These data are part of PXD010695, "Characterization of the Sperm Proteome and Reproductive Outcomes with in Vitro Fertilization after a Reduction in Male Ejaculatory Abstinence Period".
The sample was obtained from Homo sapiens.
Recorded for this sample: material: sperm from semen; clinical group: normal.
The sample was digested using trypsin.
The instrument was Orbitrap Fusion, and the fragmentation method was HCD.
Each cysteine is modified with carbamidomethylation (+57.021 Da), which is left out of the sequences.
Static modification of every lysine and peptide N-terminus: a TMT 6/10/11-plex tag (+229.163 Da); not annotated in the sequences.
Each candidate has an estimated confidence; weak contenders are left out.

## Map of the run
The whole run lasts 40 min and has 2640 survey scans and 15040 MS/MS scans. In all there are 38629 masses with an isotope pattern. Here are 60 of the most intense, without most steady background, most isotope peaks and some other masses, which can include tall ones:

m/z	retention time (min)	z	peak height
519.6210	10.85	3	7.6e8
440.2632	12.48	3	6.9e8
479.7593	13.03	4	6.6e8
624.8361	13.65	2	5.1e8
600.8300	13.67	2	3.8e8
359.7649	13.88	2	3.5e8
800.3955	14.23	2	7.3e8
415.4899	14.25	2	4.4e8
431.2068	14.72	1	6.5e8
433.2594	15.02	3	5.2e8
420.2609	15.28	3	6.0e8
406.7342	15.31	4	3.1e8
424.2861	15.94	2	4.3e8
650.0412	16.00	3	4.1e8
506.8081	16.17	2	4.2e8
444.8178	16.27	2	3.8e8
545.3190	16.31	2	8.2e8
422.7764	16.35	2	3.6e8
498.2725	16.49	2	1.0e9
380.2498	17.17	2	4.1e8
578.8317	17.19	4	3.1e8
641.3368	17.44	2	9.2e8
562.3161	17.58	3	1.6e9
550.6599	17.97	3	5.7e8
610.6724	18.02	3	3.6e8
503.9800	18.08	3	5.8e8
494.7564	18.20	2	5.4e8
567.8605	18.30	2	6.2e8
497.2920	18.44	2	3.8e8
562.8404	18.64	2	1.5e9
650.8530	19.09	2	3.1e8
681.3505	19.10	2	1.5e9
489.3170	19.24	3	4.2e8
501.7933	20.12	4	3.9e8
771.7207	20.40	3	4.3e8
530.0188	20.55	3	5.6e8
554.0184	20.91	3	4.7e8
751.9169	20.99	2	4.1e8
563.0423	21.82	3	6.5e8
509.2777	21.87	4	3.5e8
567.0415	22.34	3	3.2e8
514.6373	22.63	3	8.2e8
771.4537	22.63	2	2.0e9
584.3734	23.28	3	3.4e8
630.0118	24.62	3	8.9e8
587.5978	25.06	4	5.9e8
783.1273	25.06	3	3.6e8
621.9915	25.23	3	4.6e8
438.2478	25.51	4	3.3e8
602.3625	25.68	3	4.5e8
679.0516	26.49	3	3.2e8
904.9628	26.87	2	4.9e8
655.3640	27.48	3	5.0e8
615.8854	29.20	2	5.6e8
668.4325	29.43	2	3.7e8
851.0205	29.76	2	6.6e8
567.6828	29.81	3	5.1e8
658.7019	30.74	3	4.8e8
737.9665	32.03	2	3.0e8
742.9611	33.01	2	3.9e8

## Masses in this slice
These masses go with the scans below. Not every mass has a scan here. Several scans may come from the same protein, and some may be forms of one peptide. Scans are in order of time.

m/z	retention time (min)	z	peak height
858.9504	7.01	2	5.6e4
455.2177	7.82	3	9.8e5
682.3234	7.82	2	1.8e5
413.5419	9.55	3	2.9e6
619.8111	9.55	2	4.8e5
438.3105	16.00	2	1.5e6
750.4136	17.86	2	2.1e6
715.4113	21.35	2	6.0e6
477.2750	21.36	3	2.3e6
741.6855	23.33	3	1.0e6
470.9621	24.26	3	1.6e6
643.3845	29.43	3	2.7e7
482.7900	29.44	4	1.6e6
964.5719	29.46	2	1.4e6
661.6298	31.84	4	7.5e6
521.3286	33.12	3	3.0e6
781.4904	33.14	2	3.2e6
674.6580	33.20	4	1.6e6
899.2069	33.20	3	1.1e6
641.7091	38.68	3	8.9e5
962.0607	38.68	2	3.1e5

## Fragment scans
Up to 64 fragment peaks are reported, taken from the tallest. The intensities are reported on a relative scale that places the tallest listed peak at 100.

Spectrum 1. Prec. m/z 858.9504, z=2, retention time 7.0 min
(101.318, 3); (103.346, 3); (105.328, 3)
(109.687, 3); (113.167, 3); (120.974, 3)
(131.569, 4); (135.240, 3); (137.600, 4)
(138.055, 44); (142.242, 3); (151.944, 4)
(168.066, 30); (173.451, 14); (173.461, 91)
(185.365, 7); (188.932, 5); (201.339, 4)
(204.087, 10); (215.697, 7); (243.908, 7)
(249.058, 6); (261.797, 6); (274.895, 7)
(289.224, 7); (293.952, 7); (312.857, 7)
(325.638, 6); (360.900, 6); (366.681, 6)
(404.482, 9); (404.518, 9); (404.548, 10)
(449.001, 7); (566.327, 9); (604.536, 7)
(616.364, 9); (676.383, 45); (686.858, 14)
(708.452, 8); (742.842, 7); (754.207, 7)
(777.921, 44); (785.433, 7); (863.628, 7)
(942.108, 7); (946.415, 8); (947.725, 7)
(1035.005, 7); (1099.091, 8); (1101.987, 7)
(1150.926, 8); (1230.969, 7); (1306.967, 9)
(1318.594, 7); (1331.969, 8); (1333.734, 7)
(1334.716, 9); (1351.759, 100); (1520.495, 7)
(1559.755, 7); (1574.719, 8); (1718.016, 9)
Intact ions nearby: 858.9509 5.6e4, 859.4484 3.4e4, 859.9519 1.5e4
Assignment: no confident match

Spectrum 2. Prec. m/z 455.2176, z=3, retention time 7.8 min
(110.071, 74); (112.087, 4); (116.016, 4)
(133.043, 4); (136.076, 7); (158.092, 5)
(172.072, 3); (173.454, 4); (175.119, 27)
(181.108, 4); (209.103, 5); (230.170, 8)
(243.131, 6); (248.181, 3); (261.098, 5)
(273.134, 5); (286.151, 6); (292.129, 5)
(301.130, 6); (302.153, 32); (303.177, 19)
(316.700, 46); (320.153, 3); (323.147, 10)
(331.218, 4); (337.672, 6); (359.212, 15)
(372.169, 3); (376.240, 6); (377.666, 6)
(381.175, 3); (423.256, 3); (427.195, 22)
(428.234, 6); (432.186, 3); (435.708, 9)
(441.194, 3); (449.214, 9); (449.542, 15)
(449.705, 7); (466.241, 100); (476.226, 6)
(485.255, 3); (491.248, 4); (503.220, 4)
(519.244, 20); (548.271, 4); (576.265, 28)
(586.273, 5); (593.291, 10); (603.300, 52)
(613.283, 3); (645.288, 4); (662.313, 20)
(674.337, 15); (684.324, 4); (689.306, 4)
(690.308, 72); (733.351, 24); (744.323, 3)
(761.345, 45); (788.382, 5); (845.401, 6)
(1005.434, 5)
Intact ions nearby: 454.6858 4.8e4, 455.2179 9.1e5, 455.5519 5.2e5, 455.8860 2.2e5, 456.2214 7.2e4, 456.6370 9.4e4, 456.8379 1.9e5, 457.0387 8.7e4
Assignment: ECGNAHYQR
Confidence in the match: 99%
Next best: none
Protein: Peptidyl-prolyl cis-trans isomerase FKBP8 (FKBP8, Q14318)
What each peak is: Imm-H = 110.071; Imm-R-17 = 112.087; Imm-C(cam) = 133.043; Imm-Y = 136.076; y1-17 = 158.092; internal-GN = 172.072; y1 = 175.119; internal-AH-28 = 181.108; internal-AH = 209.103; tag ion = 230.170; internal-HY-28 = 273.134; y2-17 = 286.151; internal-YQ = 292.129; internal-HY = 301.130; y4^2+ = 302.153; y2 = 303.177; internal-NAH = 323.147; a1 = 331.218; y5^2+ = 337.672; b1 = 359.212; internal-AHY = 372.169; b6-17^2+ = 441.194; parent-18^3+ = 449.214; parent-17^3+ = 449.542; b6^2+ = 449.705; y3 = 466.241; a2 = 491.248; y8^2+ = 503.220; b2 = 519.244; a3 = 548.271; b3 = 576.265; y4-17 = 586.273; y4 = 603.300; a4 = 662.313; y5 = 674.337; b4 = 690.308; a5 = 733.351; b5-17 = 744.323; b5 = 761.345; y6 = 788.382; y7 = 845.401; y8 = 1005.434

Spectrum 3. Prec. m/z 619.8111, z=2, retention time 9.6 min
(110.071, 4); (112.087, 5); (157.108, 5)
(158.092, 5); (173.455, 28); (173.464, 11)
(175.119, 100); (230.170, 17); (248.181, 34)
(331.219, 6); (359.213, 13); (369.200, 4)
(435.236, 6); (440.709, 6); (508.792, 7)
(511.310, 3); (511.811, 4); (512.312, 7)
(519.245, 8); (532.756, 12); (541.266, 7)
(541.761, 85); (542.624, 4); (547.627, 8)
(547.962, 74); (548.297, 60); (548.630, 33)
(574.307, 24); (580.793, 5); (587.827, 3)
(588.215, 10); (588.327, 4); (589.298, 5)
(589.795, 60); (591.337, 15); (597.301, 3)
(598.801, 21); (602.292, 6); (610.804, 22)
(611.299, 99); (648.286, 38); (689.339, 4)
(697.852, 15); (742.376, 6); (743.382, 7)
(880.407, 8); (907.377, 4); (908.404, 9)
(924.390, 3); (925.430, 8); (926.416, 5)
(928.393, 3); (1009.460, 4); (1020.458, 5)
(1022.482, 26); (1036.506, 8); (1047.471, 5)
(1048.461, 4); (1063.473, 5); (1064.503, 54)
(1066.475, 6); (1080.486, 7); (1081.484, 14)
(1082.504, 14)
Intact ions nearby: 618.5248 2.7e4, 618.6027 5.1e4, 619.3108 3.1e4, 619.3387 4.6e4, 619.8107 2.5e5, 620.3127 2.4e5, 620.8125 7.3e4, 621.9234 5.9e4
Assignment: ECEPYRR
Confidence in the match: 95%
Next best: none
Protein: Cell cycle control protein 50A (TMEM30A, Q9NV96)
What each peak is: Imm-R-17 = 112.087; y1-18 = 157.108; y1-17 = 158.092; y1 = 175.119; tag ion = 230.170; y2 = 331.219; b1 = 359.213; y6^2+ = 440.709; b2 = 519.245; b6^2+ = 532.756; y4-17 = 574.307; y4 = 591.337; parent-18^2+ = 610.804; parent-17^2+ = 611.299; b3 = 648.286; y6 = 880.407; b5 = 908.404; a6 = 1036.506; b6-17 = 1047.471; b6 = 1064.503

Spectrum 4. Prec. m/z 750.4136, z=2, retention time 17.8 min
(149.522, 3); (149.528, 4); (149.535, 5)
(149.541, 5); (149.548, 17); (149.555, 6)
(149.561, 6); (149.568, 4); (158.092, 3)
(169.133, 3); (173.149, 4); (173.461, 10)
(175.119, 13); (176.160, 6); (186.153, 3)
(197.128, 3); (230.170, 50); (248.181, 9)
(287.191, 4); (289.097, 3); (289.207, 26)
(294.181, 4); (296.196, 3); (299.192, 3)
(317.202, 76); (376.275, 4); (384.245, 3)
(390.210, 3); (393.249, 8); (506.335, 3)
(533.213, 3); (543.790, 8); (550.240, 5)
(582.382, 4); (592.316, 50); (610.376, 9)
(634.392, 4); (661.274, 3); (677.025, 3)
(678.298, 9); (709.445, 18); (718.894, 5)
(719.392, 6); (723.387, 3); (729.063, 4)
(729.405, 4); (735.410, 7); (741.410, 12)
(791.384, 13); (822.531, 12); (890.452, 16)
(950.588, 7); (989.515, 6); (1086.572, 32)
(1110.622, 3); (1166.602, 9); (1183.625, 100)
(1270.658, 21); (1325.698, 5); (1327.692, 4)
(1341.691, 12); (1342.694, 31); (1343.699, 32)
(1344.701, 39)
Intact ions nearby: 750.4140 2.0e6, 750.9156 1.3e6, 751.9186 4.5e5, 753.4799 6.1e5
Assignment: SPPVVIQCQSR
Confidence in the match: 99%
Next best: none
Protein: Cilia- and flagella-associated protein 47 (CFAP47, Q6ZTR5)
What each peak is: y1-17 = 158.092; internal-PV-28 = 169.133; y1 = 175.119; internal-PV = 197.128; tag ion = 230.170; internal-QC = 289.097; a1 = 289.207; internal-PPV = 294.181; internal-PVV = 296.196; b1 = 317.202; y3 = 390.210; internal-PPVV = 393.249; internal-PPVVI = 506.335; y4-17 = 533.213; y9^2+ = 543.790; y4 = 550.240; a4 = 582.382; y10^2+ = 592.316; b4 = 610.376; internal-PPVVIQ = 634.392; y5-17 = 661.274; y5 = 678.298; b5 = 709.445; parent-18^2+ = 741.410; y6 = 791.384; b6 = 822.531; y7 = 890.452; b7 = 950.588; y8 = 989.515; y9 = 1086.572; b8 = 1110.622; y10-17 = 1166.602; y10 = 1183.625; b10 = 1325.698

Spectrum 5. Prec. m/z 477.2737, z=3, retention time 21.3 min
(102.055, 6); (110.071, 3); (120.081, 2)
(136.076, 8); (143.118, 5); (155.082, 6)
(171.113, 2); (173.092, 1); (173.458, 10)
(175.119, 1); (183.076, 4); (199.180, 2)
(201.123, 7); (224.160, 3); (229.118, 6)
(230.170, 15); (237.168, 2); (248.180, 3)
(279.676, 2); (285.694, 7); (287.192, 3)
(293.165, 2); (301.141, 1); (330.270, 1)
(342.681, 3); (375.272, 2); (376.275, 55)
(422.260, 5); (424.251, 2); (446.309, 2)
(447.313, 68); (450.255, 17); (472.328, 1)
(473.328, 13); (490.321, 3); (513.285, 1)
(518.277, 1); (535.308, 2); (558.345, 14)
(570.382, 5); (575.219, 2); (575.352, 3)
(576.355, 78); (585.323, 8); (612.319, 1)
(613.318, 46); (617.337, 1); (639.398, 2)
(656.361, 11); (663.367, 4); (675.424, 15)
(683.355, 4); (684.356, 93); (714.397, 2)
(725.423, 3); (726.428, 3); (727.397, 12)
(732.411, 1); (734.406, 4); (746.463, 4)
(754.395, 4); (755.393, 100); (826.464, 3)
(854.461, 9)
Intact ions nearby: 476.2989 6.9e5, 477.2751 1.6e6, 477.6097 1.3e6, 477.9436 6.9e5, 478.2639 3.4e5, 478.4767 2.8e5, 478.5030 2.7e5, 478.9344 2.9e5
Assignment: GYYAAVEAK
Confidence in the match: 99%
Next best: none
Protein: Superkiller complex protein 2 (SKIC2, Q15477)
What each peak is: Imm-E = 102.055; Imm-Y = 136.076; internal-AV-28 = 143.118; internal-AV = 171.113; internal-VE-28 = 201.123; y2^2+ = 224.160; internal-VE = 229.118; tag ion = 230.170; y3-18^2+ = 279.676; b1 = 287.192; y1 = 376.275; a2 = 422.260; y2 = 447.313; b2 = 450.255; y3-18 = 558.345; y3 = 576.355; a3 = 585.323; b3 = 613.318; a4 = 656.361; y4 = 675.424; b4 = 684.356; a5 = 727.397; y5 = 746.463; b5 = 755.393; a6 = 826.464; b6 = 854.461

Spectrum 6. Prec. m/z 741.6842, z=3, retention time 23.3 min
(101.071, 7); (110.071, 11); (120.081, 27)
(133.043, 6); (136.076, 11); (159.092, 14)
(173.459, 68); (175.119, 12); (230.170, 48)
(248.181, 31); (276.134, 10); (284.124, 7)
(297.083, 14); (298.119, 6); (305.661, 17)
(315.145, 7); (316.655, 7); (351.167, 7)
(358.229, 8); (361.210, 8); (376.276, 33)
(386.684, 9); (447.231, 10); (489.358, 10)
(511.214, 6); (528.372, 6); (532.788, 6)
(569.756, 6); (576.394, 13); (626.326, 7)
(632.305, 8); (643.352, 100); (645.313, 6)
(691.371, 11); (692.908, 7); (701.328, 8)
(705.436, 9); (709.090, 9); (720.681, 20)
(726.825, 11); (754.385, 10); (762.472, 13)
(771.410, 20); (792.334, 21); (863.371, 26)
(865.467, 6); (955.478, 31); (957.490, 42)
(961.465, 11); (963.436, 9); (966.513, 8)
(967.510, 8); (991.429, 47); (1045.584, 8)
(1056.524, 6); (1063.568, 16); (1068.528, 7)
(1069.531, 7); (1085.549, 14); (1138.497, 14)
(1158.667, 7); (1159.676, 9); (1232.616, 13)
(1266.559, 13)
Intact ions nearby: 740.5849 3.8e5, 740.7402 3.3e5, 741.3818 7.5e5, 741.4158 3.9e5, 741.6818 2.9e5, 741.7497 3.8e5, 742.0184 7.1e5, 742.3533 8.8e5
Assignment: QNCCAQFQWQPVNTGR
Confidence in the match: 99%
Next best: none
Protein: Cilia- and flagella-associated protein 47 (CFAP47, Q6ZTR5)
What each peak is: Imm-Q = 101.071; Imm-F = 120.081; Imm-C(cam) = 133.043; Imm-W = 159.092; y1 = 175.119; tag ion = 230.170; internal-QF = 276.134; internal-QW = 315.145; b1 = 358.229; y4 = 447.231; y6-17 = 626.326; b3 = 632.305; y6 = 643.352; y7-17 = 754.385; y7 = 771.410; b4 = 792.334; b5 = 863.371; y8 = 957.490; a6 = 963.436; b6 = 991.429; y9-17 = 1068.528; y9-17 isotope = 1069.531; y9 = 1085.549; b7 = 1138.497; y10 = 1232.616; b8 = 1266.559

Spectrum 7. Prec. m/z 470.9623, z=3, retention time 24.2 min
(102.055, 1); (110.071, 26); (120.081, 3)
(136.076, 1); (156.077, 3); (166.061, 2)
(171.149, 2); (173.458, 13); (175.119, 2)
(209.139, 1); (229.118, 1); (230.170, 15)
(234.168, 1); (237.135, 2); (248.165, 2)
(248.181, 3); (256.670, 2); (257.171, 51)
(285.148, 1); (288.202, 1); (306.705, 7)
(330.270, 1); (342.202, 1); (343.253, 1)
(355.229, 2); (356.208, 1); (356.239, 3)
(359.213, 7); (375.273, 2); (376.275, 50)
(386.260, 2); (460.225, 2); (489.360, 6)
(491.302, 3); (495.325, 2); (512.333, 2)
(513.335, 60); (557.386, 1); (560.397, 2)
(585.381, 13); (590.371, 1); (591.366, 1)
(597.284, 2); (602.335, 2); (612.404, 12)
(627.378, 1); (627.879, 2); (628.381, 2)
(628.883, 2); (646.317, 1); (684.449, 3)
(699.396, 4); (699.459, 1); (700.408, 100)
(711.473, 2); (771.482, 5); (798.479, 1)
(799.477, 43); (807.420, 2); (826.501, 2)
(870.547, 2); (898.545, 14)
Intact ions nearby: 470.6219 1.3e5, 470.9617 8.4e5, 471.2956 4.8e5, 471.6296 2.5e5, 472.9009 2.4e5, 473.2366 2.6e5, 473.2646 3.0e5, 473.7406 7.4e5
Assignment: ELLDVVHK
Confidence in the match: 99%
Next best: none
Protein: S-adenosylmethionine synthase isoform type-1 (MAT1A, Q00266)
What each peak is: Imm-E = 102.055; Imm-H = 110.071; internal-VH-28 = 209.139; internal-LD = 229.118; tag ion = 230.170; internal-VH = 237.135; y2^2+ = 257.171; y3^2+ = 306.705; internal-LLD = 342.202; y4^2+ = 356.239; b1 = 359.213; y1 = 376.275; y2-18 = 495.325; y2 = 513.335; a3 = 557.386; b3 = 585.381; y3 = 612.404; b4 = 700.408; y4 = 711.473; a5 = 771.482; b5 = 799.477; y5 = 826.501; a6 = 870.547; b6 = 898.545

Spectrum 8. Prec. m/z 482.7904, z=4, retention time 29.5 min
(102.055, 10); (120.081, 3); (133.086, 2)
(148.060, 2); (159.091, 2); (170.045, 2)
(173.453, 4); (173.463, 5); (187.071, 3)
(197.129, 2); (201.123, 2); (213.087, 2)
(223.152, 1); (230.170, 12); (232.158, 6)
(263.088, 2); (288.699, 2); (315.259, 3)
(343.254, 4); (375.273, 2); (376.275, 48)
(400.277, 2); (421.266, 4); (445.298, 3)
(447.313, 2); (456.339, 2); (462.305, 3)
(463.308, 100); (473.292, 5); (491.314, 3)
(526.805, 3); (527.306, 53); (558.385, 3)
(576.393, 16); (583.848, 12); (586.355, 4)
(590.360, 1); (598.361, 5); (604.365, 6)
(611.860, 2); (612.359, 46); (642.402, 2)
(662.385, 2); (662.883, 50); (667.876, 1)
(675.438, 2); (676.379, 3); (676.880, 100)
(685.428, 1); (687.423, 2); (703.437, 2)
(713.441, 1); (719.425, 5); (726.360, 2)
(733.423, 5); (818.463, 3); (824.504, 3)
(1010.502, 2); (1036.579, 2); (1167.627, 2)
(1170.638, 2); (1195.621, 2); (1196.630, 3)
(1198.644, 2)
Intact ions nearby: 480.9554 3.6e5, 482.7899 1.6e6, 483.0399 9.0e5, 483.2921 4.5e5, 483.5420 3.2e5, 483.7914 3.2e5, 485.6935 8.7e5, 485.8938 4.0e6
Assignment: LGWVRPDLGELSK
Confidence in the match: 99%
Next best: none
Protein: NADH dehydrogenase [ubiquinone] 1 alpha subcomplex subunit 8 (NDUFA8, P51970)
What each peak is: Imm-E = 102.055; Imm-W = 159.091; internal-GE = 187.071; internal-LS = 201.123; internal-PD = 213.087; y2-18^2+ = 223.152; tag ion = 230.170; y2^2+ = 232.158; y3^2+ = 288.699; a1 = 315.259; b1 = 343.254; y1 = 376.275; b2 = 400.277; b5^2+ = 421.266; y2-18 = 445.298; y2 = 463.308; b7^2+ = 527.306; y3-18 = 558.385; y3 = 576.393; b8^2+ = 583.848; b3 = 586.355; b9^2+ = 612.359; b10-18^2+ = 667.876; b10^2+ = 676.880; b4 = 685.428; y4-18 = 687.423; b11^2+ = 733.423; b5-17 = 824.504; b7-17 = 1036.579

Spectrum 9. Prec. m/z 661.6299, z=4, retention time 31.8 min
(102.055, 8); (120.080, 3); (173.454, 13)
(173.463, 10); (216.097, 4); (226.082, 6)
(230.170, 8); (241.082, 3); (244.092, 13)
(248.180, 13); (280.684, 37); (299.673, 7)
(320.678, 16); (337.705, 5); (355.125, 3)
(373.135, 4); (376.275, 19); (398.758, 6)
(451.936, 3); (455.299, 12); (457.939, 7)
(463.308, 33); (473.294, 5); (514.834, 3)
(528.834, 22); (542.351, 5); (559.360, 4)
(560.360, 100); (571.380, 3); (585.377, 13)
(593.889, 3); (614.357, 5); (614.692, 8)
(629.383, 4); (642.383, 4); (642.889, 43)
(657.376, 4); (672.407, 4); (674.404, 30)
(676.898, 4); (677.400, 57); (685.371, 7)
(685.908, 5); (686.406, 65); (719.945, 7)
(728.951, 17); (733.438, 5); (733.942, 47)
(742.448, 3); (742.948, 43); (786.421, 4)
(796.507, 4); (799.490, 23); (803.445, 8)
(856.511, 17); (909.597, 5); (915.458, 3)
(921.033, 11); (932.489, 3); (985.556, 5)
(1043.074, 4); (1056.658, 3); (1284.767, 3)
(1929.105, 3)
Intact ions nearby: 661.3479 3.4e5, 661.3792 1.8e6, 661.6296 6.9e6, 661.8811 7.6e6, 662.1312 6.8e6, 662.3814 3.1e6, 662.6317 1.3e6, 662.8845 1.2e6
Assignment: unidentified

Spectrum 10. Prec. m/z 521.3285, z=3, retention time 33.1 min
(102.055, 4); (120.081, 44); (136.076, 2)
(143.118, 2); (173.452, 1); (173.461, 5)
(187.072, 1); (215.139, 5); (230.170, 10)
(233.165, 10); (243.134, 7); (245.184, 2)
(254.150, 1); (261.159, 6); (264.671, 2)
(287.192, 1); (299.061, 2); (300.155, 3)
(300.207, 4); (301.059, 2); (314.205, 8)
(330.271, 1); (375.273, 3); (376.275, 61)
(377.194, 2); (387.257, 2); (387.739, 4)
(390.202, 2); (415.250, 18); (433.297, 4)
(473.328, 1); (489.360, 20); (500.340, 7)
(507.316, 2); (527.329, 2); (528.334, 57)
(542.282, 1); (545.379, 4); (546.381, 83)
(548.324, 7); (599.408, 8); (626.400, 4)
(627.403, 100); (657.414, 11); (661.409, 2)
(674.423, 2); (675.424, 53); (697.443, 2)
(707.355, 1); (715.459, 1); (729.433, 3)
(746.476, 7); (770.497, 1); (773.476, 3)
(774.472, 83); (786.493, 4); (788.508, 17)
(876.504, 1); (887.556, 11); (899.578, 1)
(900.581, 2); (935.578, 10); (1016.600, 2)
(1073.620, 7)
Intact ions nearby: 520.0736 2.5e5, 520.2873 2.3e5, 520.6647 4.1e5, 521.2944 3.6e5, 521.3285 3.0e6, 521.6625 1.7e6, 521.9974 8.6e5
Assignment: GQLVFLEGLK
Confidence in the match: 99%
Next best: none
Protein: Elongator complex protein 6 (ELP6, Q0PNE2)
What each peak is: Imm-E = 102.055; Imm-F = 120.081; internal-EG = 187.072; internal-LE-28 = 215.139; tag ion = 230.170; internal-FL-28 = 233.165; internal-LE = 243.134; y2^2+ = 245.184; internal-FL = 261.159; b1 = 287.192; internal-LEG = 300.155; y1 = 376.275; a2 = 387.257; internal-FLE = 390.202; b2 = 415.250; y2 = 489.360; a3 = 500.340; b3 = 528.334; y3 = 546.381; a4 = 599.408; b4 = 627.403; y4-18 = 657.414; y4 = 675.424; a5 = 746.476; y5-18 = 770.497; b5 = 774.472; y5 = 788.508; b6 = 887.556; y6 = 935.578; b7 = 1016.600; b8 = 1073.620

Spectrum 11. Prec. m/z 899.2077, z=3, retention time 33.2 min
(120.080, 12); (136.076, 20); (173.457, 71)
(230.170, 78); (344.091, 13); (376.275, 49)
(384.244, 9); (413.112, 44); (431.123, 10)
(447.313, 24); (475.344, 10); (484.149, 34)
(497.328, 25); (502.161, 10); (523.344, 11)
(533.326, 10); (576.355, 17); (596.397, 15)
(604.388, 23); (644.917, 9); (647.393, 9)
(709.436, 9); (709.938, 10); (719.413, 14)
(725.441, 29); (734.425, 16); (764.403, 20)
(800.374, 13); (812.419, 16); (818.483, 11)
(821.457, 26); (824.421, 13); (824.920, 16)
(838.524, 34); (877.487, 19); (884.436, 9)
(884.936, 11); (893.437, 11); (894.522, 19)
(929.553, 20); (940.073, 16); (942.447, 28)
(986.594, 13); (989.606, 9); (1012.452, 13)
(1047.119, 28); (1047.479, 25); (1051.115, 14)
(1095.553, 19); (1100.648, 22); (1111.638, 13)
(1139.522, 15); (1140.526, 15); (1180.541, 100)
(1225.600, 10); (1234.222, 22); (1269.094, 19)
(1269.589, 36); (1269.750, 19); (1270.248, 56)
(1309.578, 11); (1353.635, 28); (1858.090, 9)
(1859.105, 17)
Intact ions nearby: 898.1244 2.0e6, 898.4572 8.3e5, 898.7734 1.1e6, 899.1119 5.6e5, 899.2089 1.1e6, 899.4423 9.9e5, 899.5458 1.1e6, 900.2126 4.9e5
Assignment: PGIVELPTLEELKVDEVK
Confidence in the match: 99%
Next best: none
Protein: NADH dehydrogenase [ubiquinone] 1 alpha subcomplex subunit 8 (NDUFA8, P51970)
What each peak is: tag ion = 230.170; y1 = 376.275; b2 = 384.244; y2 = 475.344; b3 = 497.328; b4 = 596.397; y3 = 604.388; y7^2+ = 644.917; y8^2+ = 709.436; y8^2+ isotope = 709.938; y4 = 719.413; b5 = 725.441; y5 = 818.483; b6 = 838.524; y12^2+ = 929.553; y12 = 1858.090; y12 isotope = 1859.105

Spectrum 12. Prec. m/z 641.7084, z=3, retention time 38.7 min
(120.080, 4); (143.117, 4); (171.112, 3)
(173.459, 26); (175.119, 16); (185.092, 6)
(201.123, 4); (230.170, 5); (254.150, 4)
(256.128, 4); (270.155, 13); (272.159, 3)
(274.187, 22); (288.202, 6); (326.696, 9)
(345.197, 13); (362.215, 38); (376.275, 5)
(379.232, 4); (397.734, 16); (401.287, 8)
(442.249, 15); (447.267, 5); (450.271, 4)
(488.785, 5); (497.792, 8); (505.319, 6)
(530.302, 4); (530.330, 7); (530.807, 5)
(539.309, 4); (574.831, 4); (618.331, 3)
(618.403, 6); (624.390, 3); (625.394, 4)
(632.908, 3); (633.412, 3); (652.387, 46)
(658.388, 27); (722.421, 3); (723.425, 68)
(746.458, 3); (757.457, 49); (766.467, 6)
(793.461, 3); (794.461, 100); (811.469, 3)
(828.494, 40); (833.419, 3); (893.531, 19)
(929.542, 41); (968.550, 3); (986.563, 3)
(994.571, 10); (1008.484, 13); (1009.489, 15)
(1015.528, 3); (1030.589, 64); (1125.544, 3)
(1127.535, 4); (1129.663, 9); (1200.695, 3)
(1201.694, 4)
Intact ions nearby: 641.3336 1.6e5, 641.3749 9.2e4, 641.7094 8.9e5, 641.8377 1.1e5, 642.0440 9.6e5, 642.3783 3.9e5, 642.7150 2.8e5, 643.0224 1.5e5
Assignment: DPPLAAVTTAVQELLR
Confidence in the match: 99%
Next best: none
Protein: Superkiller complex protein 2 (SKIC2, Q15477)
What each peak is: internal-AV-28 = 143.117; internal-AV = 171.112; y1 = 175.119; internal-VT = 201.123; tag ion = 230.170; internal-AVT-18 = 254.150; internal-AVT = 272.159; y2 = 288.202; b1 = 345.197; y6^2+ = 379.232; y3 = 401.287; b2 = 442.249; internal-PPLAA = 450.271; y4 = 530.330; a4 = 624.390; b4 = 652.387; y5 = 658.388; b5 = 723.425; y6 = 757.457; a6 = 766.467; b6 = 794.461; y7-17 = 811.469; y7 = 828.494; b7 = 893.531; y8 = 929.542; b8 = 994.571; y9 = 1030.589; y10 = 1129.663; y11 = 1200.695; y11 isotope = 1201.694

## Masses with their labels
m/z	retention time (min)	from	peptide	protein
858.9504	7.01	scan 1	not assigned	-
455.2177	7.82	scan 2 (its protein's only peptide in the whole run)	ECGNAHYQR	FKBP8 (rests on one peptide)
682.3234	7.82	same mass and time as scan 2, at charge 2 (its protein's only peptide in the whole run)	ECGNAHYQR	FKBP8 (rests on one peptide)
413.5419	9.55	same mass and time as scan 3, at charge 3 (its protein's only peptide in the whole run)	ECEPYRR	TMEM30A (rests on one peptide)
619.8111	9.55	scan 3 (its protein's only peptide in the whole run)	ECEPYRR	TMEM30A (rests on one peptide)
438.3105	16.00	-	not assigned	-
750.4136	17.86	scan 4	SPPVVIQCQSR	CFAP47
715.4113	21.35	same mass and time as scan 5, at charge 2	GYYAAVEAK	SKIC2
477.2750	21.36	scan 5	GYYAAVEAK	SKIC2
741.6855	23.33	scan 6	QNCCAQFQWQPVNTGR	CFAP47
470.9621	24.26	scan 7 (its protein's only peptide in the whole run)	ELLDVVHK	MAT1A (rests on one peptide)
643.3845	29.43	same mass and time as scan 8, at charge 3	LGWVRPDLGELSK	NDUFA8
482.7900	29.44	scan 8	LGWVRPDLGELSK	NDUFA8
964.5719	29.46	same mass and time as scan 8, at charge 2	LGWVRPDLGELSK	NDUFA8
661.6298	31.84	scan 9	not assigned	-
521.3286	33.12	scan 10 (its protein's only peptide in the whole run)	GQLVFLEGLK	ELP6 (rests on one peptide)
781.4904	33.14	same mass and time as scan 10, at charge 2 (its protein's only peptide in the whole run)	GQLVFLEGLK	ELP6 (rests on one peptide)
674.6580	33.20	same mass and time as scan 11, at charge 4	PGIVELPTLEELKVDEVK	NDUFA8
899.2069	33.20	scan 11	PGIVELPTLEELKVDEVK	NDUFA8
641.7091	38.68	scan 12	DPPLAAVTTAVQELLR	SKIC2
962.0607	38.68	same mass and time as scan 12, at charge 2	DPPLAAVTTAVQELLR	SKIC2

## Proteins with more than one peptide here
- Scans 4 and 6: 2 peptides of Cilia- and flagella-associated protein 47 (CFAP47, Q6ZTR5). These scans cover residues 879-894 and 2897-2907 of its 3187 residues.
- Scans 5 and 12: 2 peptides of Superkiller complex protein 2 (SKIC2, Q15477). These scans cover residues 517-525 and 955-970 of its 1246 residues.
- Scans 8 and 11: 2 peptides of NADH dehydrogenase [ubiquinone] 1 alpha subcomplex subunit 8 (NDUFA8, P51970). These scans cover residues 2-19 and 115-127 of its 172 residues.